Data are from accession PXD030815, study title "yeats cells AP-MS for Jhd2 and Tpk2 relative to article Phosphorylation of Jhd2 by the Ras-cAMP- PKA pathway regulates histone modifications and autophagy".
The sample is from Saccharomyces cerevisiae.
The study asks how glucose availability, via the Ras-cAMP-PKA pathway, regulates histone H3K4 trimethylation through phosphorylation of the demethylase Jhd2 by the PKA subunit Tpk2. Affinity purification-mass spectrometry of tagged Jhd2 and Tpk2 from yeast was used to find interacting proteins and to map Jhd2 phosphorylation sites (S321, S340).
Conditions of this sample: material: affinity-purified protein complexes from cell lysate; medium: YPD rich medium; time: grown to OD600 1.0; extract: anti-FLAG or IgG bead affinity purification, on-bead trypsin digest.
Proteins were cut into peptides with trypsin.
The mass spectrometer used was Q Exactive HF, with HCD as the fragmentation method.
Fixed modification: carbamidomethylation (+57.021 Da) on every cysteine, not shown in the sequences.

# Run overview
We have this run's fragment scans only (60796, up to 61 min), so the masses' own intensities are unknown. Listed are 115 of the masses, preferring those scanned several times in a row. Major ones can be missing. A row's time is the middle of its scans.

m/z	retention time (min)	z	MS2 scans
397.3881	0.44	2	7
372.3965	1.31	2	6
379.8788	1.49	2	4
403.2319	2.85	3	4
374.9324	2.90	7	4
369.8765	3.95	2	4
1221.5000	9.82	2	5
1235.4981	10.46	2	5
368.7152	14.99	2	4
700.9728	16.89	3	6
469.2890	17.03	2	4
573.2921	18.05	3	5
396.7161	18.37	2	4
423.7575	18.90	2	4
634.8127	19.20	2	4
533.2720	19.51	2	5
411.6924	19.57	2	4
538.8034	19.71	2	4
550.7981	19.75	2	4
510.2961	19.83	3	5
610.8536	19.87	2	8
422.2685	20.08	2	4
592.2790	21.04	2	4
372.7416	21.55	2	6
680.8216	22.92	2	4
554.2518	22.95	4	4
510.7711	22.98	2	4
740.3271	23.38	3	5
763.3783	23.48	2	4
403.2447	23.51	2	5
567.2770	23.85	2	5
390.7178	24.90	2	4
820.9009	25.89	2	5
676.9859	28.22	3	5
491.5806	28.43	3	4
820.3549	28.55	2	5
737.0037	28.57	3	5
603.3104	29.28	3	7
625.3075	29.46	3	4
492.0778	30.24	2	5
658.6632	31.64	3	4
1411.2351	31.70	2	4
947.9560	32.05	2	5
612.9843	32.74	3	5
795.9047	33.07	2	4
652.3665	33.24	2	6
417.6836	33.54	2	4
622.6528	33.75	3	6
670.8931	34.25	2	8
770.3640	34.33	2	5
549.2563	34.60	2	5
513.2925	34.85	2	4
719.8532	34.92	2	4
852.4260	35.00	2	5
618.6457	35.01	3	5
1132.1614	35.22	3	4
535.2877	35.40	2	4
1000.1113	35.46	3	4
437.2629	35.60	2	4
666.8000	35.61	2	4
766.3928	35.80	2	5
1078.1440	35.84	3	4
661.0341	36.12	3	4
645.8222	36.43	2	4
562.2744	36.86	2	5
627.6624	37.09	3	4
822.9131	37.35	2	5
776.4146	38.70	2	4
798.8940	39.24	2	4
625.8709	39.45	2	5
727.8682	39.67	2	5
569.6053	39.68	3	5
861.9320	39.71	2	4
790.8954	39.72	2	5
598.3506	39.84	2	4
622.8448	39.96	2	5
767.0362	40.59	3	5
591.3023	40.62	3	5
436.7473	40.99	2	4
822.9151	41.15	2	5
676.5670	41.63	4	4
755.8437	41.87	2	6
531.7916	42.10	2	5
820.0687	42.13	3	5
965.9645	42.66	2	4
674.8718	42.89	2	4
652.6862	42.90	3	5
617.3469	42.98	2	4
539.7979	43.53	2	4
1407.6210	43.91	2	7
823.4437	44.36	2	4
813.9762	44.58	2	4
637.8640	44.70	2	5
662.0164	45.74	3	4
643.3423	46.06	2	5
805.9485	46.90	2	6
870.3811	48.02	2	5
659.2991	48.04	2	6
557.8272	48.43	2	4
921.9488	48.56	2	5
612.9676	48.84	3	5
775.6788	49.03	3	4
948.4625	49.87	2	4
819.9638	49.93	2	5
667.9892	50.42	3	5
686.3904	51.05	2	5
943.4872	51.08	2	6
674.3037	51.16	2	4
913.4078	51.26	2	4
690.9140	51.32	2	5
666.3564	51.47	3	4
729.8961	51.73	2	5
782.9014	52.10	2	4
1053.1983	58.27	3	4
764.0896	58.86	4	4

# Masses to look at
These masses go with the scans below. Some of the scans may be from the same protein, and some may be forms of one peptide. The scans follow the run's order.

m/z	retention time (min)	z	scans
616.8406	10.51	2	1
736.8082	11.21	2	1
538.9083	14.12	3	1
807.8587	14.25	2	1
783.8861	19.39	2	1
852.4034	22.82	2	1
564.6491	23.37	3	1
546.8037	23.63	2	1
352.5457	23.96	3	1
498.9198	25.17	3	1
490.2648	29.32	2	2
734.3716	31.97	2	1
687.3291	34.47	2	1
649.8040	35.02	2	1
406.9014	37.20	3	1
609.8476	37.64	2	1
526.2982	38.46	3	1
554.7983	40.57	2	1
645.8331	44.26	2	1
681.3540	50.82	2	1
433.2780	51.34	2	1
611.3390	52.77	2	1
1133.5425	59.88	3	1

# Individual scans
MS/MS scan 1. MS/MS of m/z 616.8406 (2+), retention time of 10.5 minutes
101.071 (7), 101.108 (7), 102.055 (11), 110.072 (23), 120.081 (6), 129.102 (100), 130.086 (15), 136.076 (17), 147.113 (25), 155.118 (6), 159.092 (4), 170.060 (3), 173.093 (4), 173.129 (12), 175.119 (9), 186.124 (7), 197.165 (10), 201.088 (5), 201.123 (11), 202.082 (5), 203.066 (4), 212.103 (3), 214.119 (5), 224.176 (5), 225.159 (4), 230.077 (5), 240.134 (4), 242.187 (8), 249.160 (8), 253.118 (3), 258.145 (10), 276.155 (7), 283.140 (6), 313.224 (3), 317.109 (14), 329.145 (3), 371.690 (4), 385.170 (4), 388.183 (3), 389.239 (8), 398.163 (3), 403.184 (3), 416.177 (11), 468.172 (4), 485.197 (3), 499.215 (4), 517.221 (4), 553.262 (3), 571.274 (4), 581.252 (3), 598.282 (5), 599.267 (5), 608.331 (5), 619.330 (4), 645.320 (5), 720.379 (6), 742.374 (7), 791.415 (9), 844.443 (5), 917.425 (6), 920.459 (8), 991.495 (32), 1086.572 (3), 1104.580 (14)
Call: KLAEATTELEK, probability 99%
Source protein: Flap endonuclease 1 (RAD27, P26793)
Peak assignments: 101.108 (a1); 102.055 (imm E); 129.102 (y1-H2O); 130.086 (y1-NH3); 147.113 (y1); 224.176 (b2-H2O); 225.159 (b2-NH3); 242.187 (b2); 258.145 (y2-H2O); 276.155 (y2); 313.224 (b3); 389.239 (y3); 403.184 (int. EATT); 608.331 (parent-NH3^2); 619.330 (y5); 720.379 (y6); 791.415 (y7); 844.443 (b8); 920.459 (y8); 991.495 (y9); 1086.572 (b10); 1104.580 (y10)

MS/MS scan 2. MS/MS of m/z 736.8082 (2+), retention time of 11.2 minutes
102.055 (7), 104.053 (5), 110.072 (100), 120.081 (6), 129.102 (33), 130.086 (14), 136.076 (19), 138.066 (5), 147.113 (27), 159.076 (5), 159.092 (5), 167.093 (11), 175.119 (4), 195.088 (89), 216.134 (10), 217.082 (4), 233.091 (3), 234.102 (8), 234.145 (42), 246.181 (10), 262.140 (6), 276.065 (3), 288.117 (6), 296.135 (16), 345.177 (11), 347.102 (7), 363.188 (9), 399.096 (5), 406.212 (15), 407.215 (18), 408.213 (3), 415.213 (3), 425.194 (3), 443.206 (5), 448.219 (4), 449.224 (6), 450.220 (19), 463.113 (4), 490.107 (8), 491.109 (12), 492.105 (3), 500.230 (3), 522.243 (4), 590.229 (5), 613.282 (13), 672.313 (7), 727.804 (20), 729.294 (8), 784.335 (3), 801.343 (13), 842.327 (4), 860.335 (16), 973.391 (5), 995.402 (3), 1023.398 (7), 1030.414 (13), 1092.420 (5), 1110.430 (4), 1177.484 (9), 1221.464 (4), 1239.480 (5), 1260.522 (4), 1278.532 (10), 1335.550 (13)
Call: HGTFGGDGMYSESK, probability 99%
Source protein: Fatty acid synthase subunit alpha (FAS2, P19097)
Peak assignments: 102.055 (imm E); 104.053 (imm M); 110.072 (imm H); 120.081 (imm F); 129.102 (y1-H2O); 130.086 (y1-NH3); 136.076 (imm Y); 147.113 (y1); 159.076 (int. GT); 167.093 (a2); 195.088 (b2); 216.134 (y2-H2O); 217.082 (int. SE); 234.145 (y2); 296.135 (b3); 345.177 (y3-H2O); 363.188 (y3); 425.194 (b4-H2O); 443.206 (b4); 450.220 (y4); 500.230 (b5); 613.282 (y5); 727.804 (parent-H2O^2); 729.294 (b8); 801.343 (y7); 842.327 (b9-H2O); 860.335 (b9); 973.391 (y9); 995.402 (a10); 1023.398 (b10); 1030.414 (y10); 1092.420 (b11-H2O); 1110.430 (b11); 1177.484 (y11); 1221.464 (b12-H2O); 1239.480 (b12); 1260.522 (y12-H2O); 1278.532 (y12); 1335.550 (y13)

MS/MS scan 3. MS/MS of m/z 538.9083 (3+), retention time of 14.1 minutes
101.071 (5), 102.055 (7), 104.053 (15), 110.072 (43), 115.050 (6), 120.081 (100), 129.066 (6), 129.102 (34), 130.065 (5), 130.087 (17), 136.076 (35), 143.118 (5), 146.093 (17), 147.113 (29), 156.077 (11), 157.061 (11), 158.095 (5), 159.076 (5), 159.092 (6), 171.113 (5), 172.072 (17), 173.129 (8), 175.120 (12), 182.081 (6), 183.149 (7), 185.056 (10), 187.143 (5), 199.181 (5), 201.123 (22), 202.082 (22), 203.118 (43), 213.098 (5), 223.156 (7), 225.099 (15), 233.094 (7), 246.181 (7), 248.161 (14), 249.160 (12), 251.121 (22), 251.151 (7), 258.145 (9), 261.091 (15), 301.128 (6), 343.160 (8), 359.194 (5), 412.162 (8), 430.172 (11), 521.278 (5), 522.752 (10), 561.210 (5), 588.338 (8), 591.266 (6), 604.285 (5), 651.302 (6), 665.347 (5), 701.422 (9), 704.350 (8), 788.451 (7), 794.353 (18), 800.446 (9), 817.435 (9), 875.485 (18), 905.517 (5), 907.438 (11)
Call: FMEYHISNTDETK, probability 99%
Source protein: Fatty acid synthase subunit alpha (FAS2, P19097)
Peak assignments: 102.055 (imm E); 104.053 (imm M); 110.072 (imm H); 120.081 (imm F); 129.102 (y1-H2O); 130.087 (y1-NH3); 136.076 (imm Y); 147.113 (y1); 248.161 (y2); 251.121 (a2); 359.194 (y3-H2O); 412.162 (int. EYH-H2O); 430.172 (int. EYH); 522.752 (y9^2); 561.210 (int. MEYH); 604.285 (y10^2); 794.353 (y7); 907.438 (y8)

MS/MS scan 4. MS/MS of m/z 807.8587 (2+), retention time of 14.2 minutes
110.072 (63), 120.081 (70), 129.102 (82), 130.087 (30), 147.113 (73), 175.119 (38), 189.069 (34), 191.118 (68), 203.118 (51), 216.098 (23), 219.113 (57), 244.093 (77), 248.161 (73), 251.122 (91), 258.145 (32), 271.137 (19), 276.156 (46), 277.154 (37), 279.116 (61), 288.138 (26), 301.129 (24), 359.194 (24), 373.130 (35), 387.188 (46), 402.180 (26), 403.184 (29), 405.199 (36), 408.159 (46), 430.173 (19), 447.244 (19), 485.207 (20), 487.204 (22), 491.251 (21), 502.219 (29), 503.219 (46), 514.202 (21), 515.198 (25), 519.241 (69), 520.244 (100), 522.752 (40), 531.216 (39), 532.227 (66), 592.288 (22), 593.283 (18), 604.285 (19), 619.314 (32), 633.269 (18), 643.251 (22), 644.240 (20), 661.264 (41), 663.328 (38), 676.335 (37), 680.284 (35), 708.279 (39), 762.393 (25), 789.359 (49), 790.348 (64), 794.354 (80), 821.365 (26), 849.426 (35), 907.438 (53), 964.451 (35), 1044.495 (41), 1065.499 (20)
The same neutral mass as scan 3, at another charge and at about the same time. Recurring here: scan 3's y1, y2, y7, y8, y9^2 and y10^2.
Call: FMEYHISNTDETK, probability 99%
Source protein: Fatty acid synthase subunit alpha (FAS2, P19097)
Peak assignments: 110.072 (imm H); 120.081 (imm F); 129.102 (y1-H2O); 130.087 (y1-NH3); 147.113 (y1); 248.161 (y2); 251.122 (a2); 279.116 (b2); 359.194 (y3-H2O); 402.180 (b6-H2O^2); 408.159 (b3); 430.173 (int. EYH); 522.752 (y9^2); 593.283 (y5); 604.285 (y10^2); 680.284 (a5); 708.279 (b5); 794.354 (y7); 821.365 (b6); 907.438 (y8); 1044.495 (y9)

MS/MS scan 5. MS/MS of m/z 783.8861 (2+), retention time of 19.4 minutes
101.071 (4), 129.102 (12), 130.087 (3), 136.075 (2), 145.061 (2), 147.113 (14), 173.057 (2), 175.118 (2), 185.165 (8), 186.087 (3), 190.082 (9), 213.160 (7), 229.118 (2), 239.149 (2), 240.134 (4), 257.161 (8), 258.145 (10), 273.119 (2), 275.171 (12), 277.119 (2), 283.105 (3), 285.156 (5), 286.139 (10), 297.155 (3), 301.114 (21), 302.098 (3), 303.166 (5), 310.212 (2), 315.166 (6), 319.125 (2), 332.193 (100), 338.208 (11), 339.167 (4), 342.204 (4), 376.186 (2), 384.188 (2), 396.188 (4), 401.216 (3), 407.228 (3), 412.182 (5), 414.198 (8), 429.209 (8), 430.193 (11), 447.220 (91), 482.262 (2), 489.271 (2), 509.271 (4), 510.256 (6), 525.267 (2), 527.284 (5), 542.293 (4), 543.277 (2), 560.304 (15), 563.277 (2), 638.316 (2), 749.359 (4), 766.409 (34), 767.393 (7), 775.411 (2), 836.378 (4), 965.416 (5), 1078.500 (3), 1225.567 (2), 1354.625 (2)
Call: IVEFIESGESNNTK, probability 90%
Source protein: Flap endonuclease 1 (RAD27, P26793)
Peak assignments: 129.102 (y1-H2O); 130.087 (y1-NH3); 147.113 (y1); 185.165 (a2); 213.160 (b2); 342.204 (b3); 489.271 (b4); 563.277 (y5); 836.378 (y8); 965.416 (y9); 1078.500 (y10); 1225.567 (y11); 1354.625 (y12)

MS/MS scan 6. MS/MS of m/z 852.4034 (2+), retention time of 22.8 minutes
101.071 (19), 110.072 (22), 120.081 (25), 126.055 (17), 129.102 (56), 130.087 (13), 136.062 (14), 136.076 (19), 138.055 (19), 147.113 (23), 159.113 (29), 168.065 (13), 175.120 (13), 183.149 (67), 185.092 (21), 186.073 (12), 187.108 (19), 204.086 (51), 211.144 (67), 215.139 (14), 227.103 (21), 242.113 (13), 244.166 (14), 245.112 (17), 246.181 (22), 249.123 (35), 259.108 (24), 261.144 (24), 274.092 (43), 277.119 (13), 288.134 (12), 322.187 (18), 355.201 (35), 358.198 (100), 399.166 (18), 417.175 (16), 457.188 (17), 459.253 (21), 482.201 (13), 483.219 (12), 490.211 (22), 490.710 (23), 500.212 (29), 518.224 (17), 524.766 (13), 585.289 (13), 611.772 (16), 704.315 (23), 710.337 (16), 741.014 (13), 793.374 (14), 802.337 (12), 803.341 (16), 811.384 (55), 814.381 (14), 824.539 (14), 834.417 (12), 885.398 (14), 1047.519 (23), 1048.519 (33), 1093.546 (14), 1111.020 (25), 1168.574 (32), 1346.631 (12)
Call: EFGTTPEKPEETPLE, probability 85%
Source protein: Fatty acid synthase subunit alpha (FAS2, P19097)
Peak assignments: 120.081 (imm F); 249.123 (a2); 259.108 (b2-H2O); 261.144 (y2); 277.119 (b2); 358.198 (y3); 417.175 (b4-H2O); 459.253 (y4); 518.224 (b5-H2O); 710.337 (int. PEKPEE); 814.381 (y7); 1168.574 (y10); 1346.631 (b12)

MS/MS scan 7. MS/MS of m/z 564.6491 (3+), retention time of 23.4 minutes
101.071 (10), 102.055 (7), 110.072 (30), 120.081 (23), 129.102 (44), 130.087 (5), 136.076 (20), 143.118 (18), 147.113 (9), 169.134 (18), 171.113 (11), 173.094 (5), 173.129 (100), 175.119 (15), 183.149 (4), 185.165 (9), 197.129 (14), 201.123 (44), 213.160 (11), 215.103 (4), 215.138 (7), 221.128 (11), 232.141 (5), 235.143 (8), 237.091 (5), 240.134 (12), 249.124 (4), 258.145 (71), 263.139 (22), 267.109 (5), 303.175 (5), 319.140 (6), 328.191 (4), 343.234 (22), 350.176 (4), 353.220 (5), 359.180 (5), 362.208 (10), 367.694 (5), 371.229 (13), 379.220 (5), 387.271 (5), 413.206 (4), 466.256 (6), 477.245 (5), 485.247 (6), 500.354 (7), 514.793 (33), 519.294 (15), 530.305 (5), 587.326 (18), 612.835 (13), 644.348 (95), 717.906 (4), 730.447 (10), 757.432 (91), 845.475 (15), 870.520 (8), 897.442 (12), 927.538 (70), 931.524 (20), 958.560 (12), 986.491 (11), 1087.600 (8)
Call: KEPIHEIDTELVLR, probability 98%
Source protein: Flap endonuclease 1 (RAD27, P26793)
Peak assignments: 102.055 (imm E); 110.072 (imm H); 175.119 (y1); 240.134 (b2-H2O); 258.145 (b2); 303.175 (b5^2); 359.180 (b6-NH3^2); 367.694 (b6^2); 387.271 (y3); 477.245 (int. EPIH); 500.354 (y4); 587.326 (b5-H2O); 612.835 (y10^2); 717.906 (y12^2); 730.447 (y6); 845.475 (y7); 958.560 (y8); 1087.600 (y9)

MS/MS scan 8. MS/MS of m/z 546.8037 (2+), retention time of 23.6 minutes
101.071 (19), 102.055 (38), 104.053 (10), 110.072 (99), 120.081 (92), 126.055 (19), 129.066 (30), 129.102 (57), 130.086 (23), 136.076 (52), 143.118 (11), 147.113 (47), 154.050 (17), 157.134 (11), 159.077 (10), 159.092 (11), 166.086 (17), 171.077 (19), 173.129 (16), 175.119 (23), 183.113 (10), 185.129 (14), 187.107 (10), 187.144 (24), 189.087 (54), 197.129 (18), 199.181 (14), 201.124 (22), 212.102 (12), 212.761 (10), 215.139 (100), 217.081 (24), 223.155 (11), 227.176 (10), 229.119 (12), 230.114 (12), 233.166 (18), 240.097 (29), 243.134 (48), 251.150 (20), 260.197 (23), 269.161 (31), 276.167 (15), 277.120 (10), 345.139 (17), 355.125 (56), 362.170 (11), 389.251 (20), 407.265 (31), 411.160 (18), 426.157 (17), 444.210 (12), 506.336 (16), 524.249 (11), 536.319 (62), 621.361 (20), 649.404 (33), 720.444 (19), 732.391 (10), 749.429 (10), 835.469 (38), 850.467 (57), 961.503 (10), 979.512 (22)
Call: IETQDVFLK, probability 90%
Source protein: Fatty acid synthase subunit alpha (FAS2, P19097)
Peak assignments: 101.071 (imm Q); 102.055 (imm E); 120.081 (imm F); 129.102 (y1-H2O); 130.086 (y1-NH3); 147.113 (y1); 215.139 (a2); 243.134 (b2); 260.197 (y2); 345.139 (int. TQD); 362.170 (int. DVF); 407.265 (y3); 444.210 (int. TQDV); 506.336 (y4); 621.361 (y5); 732.391 (y6-NH3); 850.467 (y7); 961.503 (y8-H2O); 979.512 (y8)

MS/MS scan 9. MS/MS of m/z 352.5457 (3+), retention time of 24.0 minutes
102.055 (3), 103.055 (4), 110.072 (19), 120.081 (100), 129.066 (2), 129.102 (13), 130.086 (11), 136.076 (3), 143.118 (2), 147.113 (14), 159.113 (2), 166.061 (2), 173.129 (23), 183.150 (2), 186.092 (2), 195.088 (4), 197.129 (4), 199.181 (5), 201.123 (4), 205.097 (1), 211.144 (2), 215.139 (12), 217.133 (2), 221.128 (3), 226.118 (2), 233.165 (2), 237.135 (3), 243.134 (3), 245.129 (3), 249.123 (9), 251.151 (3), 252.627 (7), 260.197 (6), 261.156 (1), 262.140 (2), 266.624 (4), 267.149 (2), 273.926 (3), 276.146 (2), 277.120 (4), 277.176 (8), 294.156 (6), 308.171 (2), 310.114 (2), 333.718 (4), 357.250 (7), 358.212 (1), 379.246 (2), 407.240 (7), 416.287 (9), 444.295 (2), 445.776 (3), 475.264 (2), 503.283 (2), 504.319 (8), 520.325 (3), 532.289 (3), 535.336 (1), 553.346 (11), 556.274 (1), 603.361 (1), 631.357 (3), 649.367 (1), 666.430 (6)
Call: FEIIHGVLK, probability 99%
Source protein: Fatty acid synthase subunit alpha (FAS2, P19097)
Peak assignments: 102.055 (imm E); 110.072 (imm H); 120.081 (imm F); 129.102 (y1-H2O); 130.086 (y1-NH3); 147.113 (y1); 195.088 (int. HG); 215.139 (int. EI-CO); 243.134 (int. EI); 249.123 (a2); 251.151 (int. IH); 260.197 (y2); 277.120 (b2); 277.176 (y5^2); 294.156 (int. HGV); 308.171 (int. IHG); 333.718 (y6^2); 407.240 (int. IHGV); 416.287 (y4); 445.776 (y8-H2O^2); 503.283 (b4); 553.346 (y5); 666.430 (y6)

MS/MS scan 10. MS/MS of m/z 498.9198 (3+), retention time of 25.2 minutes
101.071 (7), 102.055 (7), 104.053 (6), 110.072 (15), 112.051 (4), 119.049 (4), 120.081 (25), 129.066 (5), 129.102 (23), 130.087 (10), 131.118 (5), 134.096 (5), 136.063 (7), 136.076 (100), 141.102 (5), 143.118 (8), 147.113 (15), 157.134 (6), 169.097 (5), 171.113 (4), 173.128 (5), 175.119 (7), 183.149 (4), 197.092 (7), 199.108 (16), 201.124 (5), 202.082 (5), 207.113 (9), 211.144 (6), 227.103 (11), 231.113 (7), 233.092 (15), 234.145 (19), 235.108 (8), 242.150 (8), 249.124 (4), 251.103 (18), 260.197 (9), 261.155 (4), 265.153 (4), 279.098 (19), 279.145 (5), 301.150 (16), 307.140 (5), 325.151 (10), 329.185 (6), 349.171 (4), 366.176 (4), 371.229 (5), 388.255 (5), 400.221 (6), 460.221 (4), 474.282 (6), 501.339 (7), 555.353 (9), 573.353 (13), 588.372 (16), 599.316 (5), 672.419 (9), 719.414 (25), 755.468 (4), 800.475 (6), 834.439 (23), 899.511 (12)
Call: PEQGIELEHIDSK, probability 75%
Source protein: Fatty acid synthase subunit alpha (FAS2, P19097), if the peptide is right
Peak assignments: 101.071 (imm Q); 102.055 (imm E); 110.072 (imm H); 129.102 (y1-H2O); 130.087 (y1-NH3); 147.113 (y1); 199.108 (a2); 227.103 (b2); 234.145 (y2); 349.171 (y3); 599.316 (y5)

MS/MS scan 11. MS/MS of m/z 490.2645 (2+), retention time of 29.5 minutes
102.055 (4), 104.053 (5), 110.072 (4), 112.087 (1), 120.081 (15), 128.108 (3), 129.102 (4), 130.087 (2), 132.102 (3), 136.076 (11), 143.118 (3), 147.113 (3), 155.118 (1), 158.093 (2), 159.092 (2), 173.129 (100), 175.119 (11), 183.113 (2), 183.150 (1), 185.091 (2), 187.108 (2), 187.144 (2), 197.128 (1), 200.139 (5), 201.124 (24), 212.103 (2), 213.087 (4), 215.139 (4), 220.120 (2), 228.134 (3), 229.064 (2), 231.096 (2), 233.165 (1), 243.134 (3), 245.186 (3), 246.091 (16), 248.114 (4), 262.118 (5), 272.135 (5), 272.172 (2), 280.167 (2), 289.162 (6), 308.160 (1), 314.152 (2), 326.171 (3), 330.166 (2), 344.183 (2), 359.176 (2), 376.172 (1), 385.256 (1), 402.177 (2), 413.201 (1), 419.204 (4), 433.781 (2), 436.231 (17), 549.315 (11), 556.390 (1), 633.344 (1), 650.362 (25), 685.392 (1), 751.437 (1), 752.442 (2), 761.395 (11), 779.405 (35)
Call: SLETLFNR, probability 99%
Source protein: Fatty acid synthase subunit alpha (FAS2, P19097)
Peak assignments: 102.055 (imm E); 112.087 (imm R-NH3); 120.081 (imm F); 158.093 (y1-NH3); 173.129 (a2); 175.119 (y1); 183.113 (b2-H2O); 187.144 (int. TL-CO); 197.128 (int. TL-H2O); 201.124 (b2); 213.087 (int. ET-H2O); 215.139 (int. TL); 231.096 (int. ET); 243.134 (int. LE); 262.118 (int. FN); 272.135 (y2-NH3); 289.162 (y2); 326.171 (int. LET-H2O); 330.166 (b3); 344.183 (int. LET); 413.201 (b4-H2O); 419.204 (y3-NH3); 436.231 (y3); 549.315 (y4); 650.362 (y5); 761.395 (y6-H2O); 779.405 (y6)

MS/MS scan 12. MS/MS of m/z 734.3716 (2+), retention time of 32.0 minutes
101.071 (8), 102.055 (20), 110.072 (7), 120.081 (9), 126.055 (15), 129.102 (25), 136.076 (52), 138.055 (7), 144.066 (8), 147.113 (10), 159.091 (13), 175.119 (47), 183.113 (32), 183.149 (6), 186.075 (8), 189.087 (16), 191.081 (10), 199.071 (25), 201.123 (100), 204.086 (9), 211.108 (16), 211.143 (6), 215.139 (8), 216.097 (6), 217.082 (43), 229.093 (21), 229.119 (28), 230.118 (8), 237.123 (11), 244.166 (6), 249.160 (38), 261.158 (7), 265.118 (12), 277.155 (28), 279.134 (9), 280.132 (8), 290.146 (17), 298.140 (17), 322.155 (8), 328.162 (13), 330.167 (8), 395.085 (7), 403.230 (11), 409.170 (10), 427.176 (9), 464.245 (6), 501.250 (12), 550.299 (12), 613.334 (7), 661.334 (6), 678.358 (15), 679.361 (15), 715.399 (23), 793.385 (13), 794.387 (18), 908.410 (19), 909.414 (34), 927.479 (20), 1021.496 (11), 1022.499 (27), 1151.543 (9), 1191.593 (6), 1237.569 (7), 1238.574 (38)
Call: IYYTPDPSELAAK, probability 50%
Source protein: Fatty acid synthase subunit alpha (FAS2, P19097), if the peptide is right
Peak assignments: 102.055 (imm E); 129.102 (y1-H2O); 136.076 (imm Y); 147.113 (y1); 201.123 (y2-NH3); 249.160 (a2); 277.155 (b2); 330.167 (int. SEL); 464.245 (y9^2); 715.399 (y7); 927.479 (y9); 1191.593 (y11)

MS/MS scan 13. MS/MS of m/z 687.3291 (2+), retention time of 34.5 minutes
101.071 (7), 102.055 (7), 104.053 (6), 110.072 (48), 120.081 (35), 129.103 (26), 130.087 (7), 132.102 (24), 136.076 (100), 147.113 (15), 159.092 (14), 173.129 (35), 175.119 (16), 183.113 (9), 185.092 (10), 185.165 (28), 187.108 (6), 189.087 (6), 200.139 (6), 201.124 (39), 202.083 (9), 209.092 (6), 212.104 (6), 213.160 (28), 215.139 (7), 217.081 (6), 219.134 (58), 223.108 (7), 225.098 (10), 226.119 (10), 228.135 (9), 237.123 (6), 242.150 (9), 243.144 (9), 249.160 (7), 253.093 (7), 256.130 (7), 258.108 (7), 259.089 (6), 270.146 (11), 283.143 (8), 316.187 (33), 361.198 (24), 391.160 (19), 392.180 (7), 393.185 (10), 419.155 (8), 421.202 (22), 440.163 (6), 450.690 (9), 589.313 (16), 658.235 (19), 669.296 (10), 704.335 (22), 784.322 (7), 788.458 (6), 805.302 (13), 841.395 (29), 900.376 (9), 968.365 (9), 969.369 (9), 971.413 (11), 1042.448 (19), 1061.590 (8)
Call: NKYESYDAALSL, probability 90%
Source protein: Fatty acid synthase subunit alpha (FAS2, P19097)
Peak assignments: 102.055 (imm E); 132.102 (y1); 136.076 (imm Y); 201.124 (y2-H2O); 219.134 (y2); 226.119 (b2-NH3); 243.144 (b2); 258.108 (int. DAA); 450.690 (b7^2); 589.313 (y6); 900.376 (b7); 971.413 (b8); 1042.448 (b9)

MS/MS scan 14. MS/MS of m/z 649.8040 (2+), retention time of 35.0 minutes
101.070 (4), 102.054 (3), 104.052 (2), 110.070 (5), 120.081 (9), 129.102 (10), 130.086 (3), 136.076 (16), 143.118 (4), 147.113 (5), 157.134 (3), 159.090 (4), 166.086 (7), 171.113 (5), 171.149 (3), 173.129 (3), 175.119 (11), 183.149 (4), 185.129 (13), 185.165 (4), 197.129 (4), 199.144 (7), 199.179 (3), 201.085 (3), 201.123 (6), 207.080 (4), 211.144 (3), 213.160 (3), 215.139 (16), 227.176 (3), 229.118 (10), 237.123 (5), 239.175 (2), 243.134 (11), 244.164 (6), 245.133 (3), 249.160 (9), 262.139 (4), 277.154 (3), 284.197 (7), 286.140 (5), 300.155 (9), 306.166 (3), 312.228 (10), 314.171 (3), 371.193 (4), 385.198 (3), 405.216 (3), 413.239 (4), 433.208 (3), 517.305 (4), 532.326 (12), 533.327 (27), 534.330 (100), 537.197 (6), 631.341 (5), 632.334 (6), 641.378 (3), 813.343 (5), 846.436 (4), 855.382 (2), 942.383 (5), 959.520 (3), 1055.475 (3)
Call: ELIEYLCDDK with an M+1 precursor, probability 90%
Source protein: Flap endonuclease 1 (RAD27, P26793)
Peak assignments: 102.054 (a1); 129.102 (y1-H2O); 130.086 (y1-NH3); 136.076 (imm Y); 147.113 (y1); 215.139 (a2); 243.134 (b2); 262.139 (y2); 537.197 (y4); 813.343 (y6); 942.383 (y7); 1055.475 (y8)

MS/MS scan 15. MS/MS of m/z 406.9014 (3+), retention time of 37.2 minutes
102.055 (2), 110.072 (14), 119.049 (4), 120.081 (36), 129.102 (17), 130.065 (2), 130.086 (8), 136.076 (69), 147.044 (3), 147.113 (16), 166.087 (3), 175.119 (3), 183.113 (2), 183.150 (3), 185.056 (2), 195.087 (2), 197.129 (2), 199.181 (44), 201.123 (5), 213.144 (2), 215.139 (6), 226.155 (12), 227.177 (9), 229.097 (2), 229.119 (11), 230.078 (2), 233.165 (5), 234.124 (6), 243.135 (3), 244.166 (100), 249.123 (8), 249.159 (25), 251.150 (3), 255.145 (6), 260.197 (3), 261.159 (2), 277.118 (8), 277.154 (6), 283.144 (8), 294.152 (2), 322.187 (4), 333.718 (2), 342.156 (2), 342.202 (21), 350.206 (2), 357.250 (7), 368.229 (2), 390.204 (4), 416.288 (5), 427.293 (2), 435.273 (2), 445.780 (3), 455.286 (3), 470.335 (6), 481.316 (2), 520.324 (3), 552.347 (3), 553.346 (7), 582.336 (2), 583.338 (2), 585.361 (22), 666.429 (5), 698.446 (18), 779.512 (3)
Compared with scan 9, the neutral mass is about 163.07 Da heavier. The peaks in common include that scan's y1, y2, y4, y5, y6 and y6^2.
Call: YFEIIHGVLK, probability 90%
Source protein: Fatty acid synthase subunit alpha (FAS2, P19097)
Peak assignments: 102.055 (imm E); 110.072 (imm H); 120.081 (imm F); 129.102 (y1-H2O); 130.086 (y1-NH3); 136.076 (imm Y); 147.113 (y1); 260.197 (y2); 283.144 (a2); 333.718 (y6^2); 390.204 (int. FEI); 416.288 (y4); 445.780 (y8-H2O^2); 553.346 (y5); 666.429 (y6); 779.512 (y7)

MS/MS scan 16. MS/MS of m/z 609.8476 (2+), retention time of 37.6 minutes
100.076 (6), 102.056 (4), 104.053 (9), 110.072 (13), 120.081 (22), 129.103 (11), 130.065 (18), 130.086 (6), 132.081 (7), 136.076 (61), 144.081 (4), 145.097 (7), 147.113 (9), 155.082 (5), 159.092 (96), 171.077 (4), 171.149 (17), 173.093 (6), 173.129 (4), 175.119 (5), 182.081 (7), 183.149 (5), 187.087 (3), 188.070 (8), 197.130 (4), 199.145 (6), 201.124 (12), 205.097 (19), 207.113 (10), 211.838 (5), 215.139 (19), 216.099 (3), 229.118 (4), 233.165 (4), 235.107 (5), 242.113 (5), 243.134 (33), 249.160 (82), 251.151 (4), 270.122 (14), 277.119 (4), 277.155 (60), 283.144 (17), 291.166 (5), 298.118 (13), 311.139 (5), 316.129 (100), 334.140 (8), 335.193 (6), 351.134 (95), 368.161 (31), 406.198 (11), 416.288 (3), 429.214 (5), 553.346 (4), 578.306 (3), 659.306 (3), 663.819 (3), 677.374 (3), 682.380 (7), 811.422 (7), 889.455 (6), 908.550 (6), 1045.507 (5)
Call: YFEIIHGVLK, probability 30%
Source protein: Fatty acid synthase subunit alpha (FAS2, P19097), if the peptide is right
Peak assignments: 102.056 (imm E); 110.072 (imm H); 120.081 (imm F); 129.103 (y1-H2O); 130.086 (y1-NH3); 136.076 (imm Y); 147.113 (y1); 283.144 (a2); 311.139 (b2); 416.288 (y4); 553.346 (y5); 908.550 (y8)

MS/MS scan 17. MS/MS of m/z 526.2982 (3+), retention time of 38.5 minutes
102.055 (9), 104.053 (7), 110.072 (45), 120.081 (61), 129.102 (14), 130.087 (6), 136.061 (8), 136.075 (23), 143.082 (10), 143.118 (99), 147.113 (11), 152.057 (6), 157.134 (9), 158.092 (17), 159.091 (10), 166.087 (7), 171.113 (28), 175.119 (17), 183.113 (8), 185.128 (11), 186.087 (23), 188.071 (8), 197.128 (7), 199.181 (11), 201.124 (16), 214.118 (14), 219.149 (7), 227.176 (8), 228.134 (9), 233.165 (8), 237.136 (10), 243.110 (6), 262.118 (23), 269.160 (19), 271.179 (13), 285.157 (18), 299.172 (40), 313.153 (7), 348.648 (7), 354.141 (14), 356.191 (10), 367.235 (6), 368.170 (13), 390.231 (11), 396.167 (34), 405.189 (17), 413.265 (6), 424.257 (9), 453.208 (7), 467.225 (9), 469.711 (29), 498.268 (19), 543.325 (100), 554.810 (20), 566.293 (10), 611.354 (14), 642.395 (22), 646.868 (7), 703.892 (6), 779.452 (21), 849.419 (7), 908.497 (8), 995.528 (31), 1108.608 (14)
Call: GLNAIISEHVPSAIR, probability 99%
Source protein: Flap endonuclease 1 (RAD27, P26793)
Peak assignments: 102.055 (imm E); 110.072 (imm H); 143.118 (a2); 157.134 (int. AI-CO); 158.092 (y1-NH3); 171.113 (b2); 175.119 (y1); 183.113 (int. IS-H2O); 185.128 (int. AI); 186.087 (int. NA); 197.128 (int. VP); 199.181 (int. II-CO); 201.124 (int. IS); 227.176 (int. II); 228.134 (int. LN); 237.136 (int. HV); 271.179 (y2-NH3); 285.157 (b3); 299.172 (int. LNA); 354.141 (int. SEH); 356.191 (b4); 390.231 (y7^2); 453.208 (int. SEHV); 467.225 (int. ISEH); 498.268 (y9^2); 543.325 (y5); 554.810 (y10^2); 611.354 (y11^2); 642.395 (y6); 646.868 (y12^2); 703.892 (y13^2); 779.452 (y7); 908.497 (y8); 995.528 (y9); 1108.608 (y10)

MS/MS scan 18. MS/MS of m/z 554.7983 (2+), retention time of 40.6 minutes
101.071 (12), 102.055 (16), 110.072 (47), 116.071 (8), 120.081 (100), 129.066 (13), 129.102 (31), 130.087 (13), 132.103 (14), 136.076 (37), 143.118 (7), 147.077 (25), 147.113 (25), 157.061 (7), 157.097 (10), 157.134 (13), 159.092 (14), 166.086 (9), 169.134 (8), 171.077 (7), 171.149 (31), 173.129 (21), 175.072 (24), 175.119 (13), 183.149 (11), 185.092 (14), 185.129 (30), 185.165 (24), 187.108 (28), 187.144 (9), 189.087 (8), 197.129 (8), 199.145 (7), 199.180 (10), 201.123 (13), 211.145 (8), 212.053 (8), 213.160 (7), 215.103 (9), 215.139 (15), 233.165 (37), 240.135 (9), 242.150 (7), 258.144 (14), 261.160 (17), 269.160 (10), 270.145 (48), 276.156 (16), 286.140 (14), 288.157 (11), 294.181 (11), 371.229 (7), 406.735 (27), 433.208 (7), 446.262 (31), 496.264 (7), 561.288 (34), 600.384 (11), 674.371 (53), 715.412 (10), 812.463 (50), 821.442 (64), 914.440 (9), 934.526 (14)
Call: SSLFLDGLEK, probability 99%
Source protein: Fatty acid synthase subunit alpha (FAS2, P19097)
Peak assignments: 102.055 (imm E); 120.081 (imm F); 129.102 (y1-H2O); 130.087 (y1-NH3); 147.077 (a2); 147.113 (y1); 157.061 (b2-H2O); 175.072 (b2); 258.144 (y2-H2O); 270.145 (b3-H2O); 276.156 (y2); 286.140 (int. LDG); 288.157 (b3); 371.229 (y3-H2O); 433.208 (int. FLDG); 446.262 (y4); 561.288 (y5); 674.371 (y6); 821.442 (y7); 934.526 (y8)

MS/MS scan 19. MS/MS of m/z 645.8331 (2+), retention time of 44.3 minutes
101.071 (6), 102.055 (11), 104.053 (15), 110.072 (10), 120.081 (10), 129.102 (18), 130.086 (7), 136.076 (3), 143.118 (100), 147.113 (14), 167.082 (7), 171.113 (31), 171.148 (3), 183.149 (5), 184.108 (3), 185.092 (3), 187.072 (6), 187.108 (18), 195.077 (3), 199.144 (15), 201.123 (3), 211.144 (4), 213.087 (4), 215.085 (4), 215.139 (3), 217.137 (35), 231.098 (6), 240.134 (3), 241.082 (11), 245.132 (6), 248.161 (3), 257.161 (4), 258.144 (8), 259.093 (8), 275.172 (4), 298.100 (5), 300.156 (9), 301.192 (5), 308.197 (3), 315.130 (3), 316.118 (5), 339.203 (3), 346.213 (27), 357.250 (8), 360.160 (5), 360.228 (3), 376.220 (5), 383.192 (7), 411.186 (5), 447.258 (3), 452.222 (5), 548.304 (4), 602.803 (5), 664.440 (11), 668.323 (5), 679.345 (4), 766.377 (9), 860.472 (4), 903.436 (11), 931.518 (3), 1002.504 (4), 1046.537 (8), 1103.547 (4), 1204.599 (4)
Call: MIDAGALEEITK, probability 75%
Source protein: Fatty acid synthase subunit alpha (FAS2, P19097), if the peptide is right
Peak assignments: 102.055 (imm E); 104.053 (imm M); 129.102 (y1-H2O); 130.086 (y1-NH3); 147.113 (y1); 217.137 (a2); 245.132 (b2); 248.161 (y2); 360.160 (b3); 860.472 (y8); 931.518 (y9); 1046.537 (y10)

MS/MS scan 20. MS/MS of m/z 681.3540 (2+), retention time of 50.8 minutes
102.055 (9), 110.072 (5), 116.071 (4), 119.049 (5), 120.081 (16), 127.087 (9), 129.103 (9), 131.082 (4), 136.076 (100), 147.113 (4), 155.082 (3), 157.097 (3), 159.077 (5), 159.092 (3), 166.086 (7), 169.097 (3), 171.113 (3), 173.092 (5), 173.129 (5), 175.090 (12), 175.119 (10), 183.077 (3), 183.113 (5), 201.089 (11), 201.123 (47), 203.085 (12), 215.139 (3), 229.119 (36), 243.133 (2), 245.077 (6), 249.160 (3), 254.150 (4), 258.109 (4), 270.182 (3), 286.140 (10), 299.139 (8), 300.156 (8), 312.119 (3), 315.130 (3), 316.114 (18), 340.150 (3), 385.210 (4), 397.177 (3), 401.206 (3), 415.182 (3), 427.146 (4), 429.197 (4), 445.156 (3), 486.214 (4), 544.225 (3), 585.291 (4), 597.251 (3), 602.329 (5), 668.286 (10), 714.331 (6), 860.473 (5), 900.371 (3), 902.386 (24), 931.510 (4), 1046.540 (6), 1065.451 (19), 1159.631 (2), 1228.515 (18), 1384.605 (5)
Call: AMIDAGALEEITK, probability 70%
Source protein: Fatty acid synthase subunit alpha (FAS2, P19097), if the peptide is right
Peak assignments: 102.055 (imm E); 129.103 (y1-H2O); 147.113 (y1); 175.090 (a2); 203.085 (b2); 860.473 (y8); 931.510 (y9); 1046.540 (y10); 1159.631 (y11)

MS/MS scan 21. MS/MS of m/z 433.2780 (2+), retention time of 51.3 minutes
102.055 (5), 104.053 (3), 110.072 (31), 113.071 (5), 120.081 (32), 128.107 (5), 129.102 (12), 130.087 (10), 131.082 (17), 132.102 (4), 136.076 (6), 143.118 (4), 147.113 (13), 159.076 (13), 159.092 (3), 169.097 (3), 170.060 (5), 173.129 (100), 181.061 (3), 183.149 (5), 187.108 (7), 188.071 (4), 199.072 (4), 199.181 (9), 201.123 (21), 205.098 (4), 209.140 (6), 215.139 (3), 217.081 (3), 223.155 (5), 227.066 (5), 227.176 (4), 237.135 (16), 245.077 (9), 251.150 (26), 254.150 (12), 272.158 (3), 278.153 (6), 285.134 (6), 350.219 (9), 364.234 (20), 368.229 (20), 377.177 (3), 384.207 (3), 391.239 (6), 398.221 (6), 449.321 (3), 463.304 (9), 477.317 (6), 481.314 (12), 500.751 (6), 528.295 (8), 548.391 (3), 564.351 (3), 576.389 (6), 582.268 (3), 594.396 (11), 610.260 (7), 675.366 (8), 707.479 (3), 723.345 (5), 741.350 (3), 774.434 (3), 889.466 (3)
Call: ASLLLHVL, probability 99%
Source protein: Fatty acid synthase subunit alpha (FAS2, P19097)
Peak assignments: 110.072 (imm H); 131.082 (a2); 132.102 (y1); 159.076 (b2); 254.150 (b3-H2O); 272.158 (b3); 350.219 (y3-H2O); 364.234 (int. LLH); 368.229 (y3); 463.304 (y4-H2O); 477.317 (int. LLLH); 481.314 (y4); 594.396 (y5); 707.479 (y6)

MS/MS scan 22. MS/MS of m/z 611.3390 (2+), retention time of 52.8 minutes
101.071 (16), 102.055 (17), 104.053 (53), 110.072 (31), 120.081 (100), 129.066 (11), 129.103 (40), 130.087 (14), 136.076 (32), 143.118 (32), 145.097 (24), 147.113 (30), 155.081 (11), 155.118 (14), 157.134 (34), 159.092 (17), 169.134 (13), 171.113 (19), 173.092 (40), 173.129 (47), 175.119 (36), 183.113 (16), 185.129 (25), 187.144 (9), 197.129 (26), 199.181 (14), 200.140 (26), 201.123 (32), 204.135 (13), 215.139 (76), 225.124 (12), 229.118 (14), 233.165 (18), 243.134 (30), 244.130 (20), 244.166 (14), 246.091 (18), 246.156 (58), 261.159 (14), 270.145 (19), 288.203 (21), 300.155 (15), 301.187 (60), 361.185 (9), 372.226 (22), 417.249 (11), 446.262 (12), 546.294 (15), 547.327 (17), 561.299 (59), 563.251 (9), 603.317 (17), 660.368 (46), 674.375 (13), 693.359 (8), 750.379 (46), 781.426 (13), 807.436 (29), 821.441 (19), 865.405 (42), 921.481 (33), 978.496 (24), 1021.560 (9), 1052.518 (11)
Relative to scan 18, the neutral mass is about 113.08 Da heavier. Recurring here: that scan's y1, y4, y6 and y7.
Call: LSSLFLDGLEK, probability 95%
Source protein: Fatty acid synthase subunit alpha (FAS2, P19097)
Peak assignments: 102.055 (imm E); 120.081 (imm F); 129.103 (y1-H2O); 130.087 (y1-NH3); 147.113 (y1); 173.129 (a2); 183.113 (b2-H2O); 201.123 (b2); 270.145 (b3-H2O); 300.155 (int. GLE); 446.262 (y4); 546.294 (y10-NH3^2); 674.375 (y6); 821.441 (y7); 1021.560 (y9)

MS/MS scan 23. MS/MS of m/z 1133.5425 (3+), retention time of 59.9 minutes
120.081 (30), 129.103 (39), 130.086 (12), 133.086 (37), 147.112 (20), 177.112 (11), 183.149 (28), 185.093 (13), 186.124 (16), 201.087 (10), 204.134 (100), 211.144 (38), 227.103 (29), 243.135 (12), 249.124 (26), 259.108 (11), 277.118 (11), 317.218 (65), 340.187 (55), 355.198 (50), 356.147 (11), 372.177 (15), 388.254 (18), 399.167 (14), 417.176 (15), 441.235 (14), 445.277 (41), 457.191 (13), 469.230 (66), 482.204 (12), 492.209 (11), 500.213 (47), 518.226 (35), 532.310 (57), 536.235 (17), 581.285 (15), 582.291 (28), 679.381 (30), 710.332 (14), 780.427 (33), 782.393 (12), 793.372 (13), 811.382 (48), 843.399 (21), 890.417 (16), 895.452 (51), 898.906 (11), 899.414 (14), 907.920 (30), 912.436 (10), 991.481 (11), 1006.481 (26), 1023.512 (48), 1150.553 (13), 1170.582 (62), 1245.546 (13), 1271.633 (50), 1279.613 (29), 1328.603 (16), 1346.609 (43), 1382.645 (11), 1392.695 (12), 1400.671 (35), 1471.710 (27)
Call: EFGTTPEKPEETPLEELAETFQDTFSGALGK, probability 99%
Source protein: Fatty acid synthase subunit alpha (FAS2, P19097)
Peak assignments: 120.081 (imm F); 129.103 (y1-H2O); 130.086 (y1-NH3); 147.112 (y1); 183.149 (int. PL-CO); 186.124 (y2-H2O); 201.087 (int. AE); 204.134 (y2); 211.144 (int. PL); 227.103 (int. PE); 243.135 (int. LE); 249.124 (a2); 259.108 (b2-H2O); 277.118 (b2); 317.218 (y3); 340.187 (int. PLE); 355.198 (int. PEK); 356.147 (int. PEE); 372.177 (int. LEE); 388.254 (y4); 417.176 (b4-H2O); 441.235 (int. ETPL); 445.277 (y5); 457.191 (int. PEET); 469.230 (int. PLEE); 492.209 (int. TFQD); 518.226 (b5-H2O); 532.310 (y6); 536.235 (b5); 679.381 (y7); 710.332 (int. PEKPEE); 780.427 (y8); 843.399 (b15^2); 890.417 (b8); 895.452 (y9); 898.906 (b16-H2O^2); 899.414 (b16-NH3^2); 907.920 (b16^2); 1006.481 (y10-NH3); 1023.512 (y10); 1170.582 (y11); 1271.633 (y12); 1328.603 (b12-H2O); 1346.609 (b12); 1382.645 (y13-H2O); 1400.671 (y13); 1471.710 (y14)

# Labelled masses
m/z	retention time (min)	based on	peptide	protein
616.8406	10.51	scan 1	KLAEATTELEK	RAD27
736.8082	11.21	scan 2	HGTFGGDGMYSESK	FAS2
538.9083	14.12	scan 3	FMEYHISNTDETK	FAS2
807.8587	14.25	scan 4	FMEYHISNTDETK	FAS2
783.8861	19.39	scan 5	IVEFIESGESNNTK	RAD27
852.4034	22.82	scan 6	EFGTTPEKPEETPLE	FAS2
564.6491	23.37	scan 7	KEPIHEIDTELVLR	RAD27
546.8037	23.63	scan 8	IETQDVFLK	FAS2
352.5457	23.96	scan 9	FEIIHGVLK	FAS2
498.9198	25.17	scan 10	PEQGIELEHIDSK (uncertain)	FAS2, if the peptide is right
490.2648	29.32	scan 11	SLETLFNR	FAS2
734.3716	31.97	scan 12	IYYTPDPSELAAK (uncertain)	FAS2, if the peptide is right
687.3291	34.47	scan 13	NKYESYDAALSL	FAS2
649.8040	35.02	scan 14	ELIEYLCDDK with an M+1 precursor	RAD27
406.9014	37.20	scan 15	YFEIIHGVLK	FAS2
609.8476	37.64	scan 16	YFEIIHGVLK (only a guess)	FAS2, if the peptide is right
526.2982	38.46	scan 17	GLNAIISEHVPSAIR	RAD27
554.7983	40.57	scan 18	SSLFLDGLEK	FAS2
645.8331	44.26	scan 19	MIDAGALEEITK (uncertain)	FAS2, if the peptide is right
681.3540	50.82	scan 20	AMIDAGALEEITK (uncertain)	FAS2, if the peptide is right
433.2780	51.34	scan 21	ASLLLHVL	FAS2
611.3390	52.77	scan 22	LSSLFLDGLEK	FAS2
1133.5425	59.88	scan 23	EFGTTPEKPEETPLEELAETFQDTFSGALGK	FAS2

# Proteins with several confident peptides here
- Scans 1, 5, 7, 14 and 17: 5 peptides of Flap endonuclease 1 (RAD27, P26793). These scans cover residues 5-19, 111-121, 199-212, 257-270 and 308-317 of its 382 residues.
- Scans 2, 3, 4, 6, 8, 9, 11, 13, 15, 18, 21, 22 and 23: 12 peptides of Fatty acid synthase subunit alpha (FAS2, P19097). These scans cover residues 29-37, 63-74, 147-154, 193-223, 417-426, 450-462, 655-665, 830-843 and 845-852 of its 1887 residues. Scans 10, 12, 16, 19 and 20 may belong here too.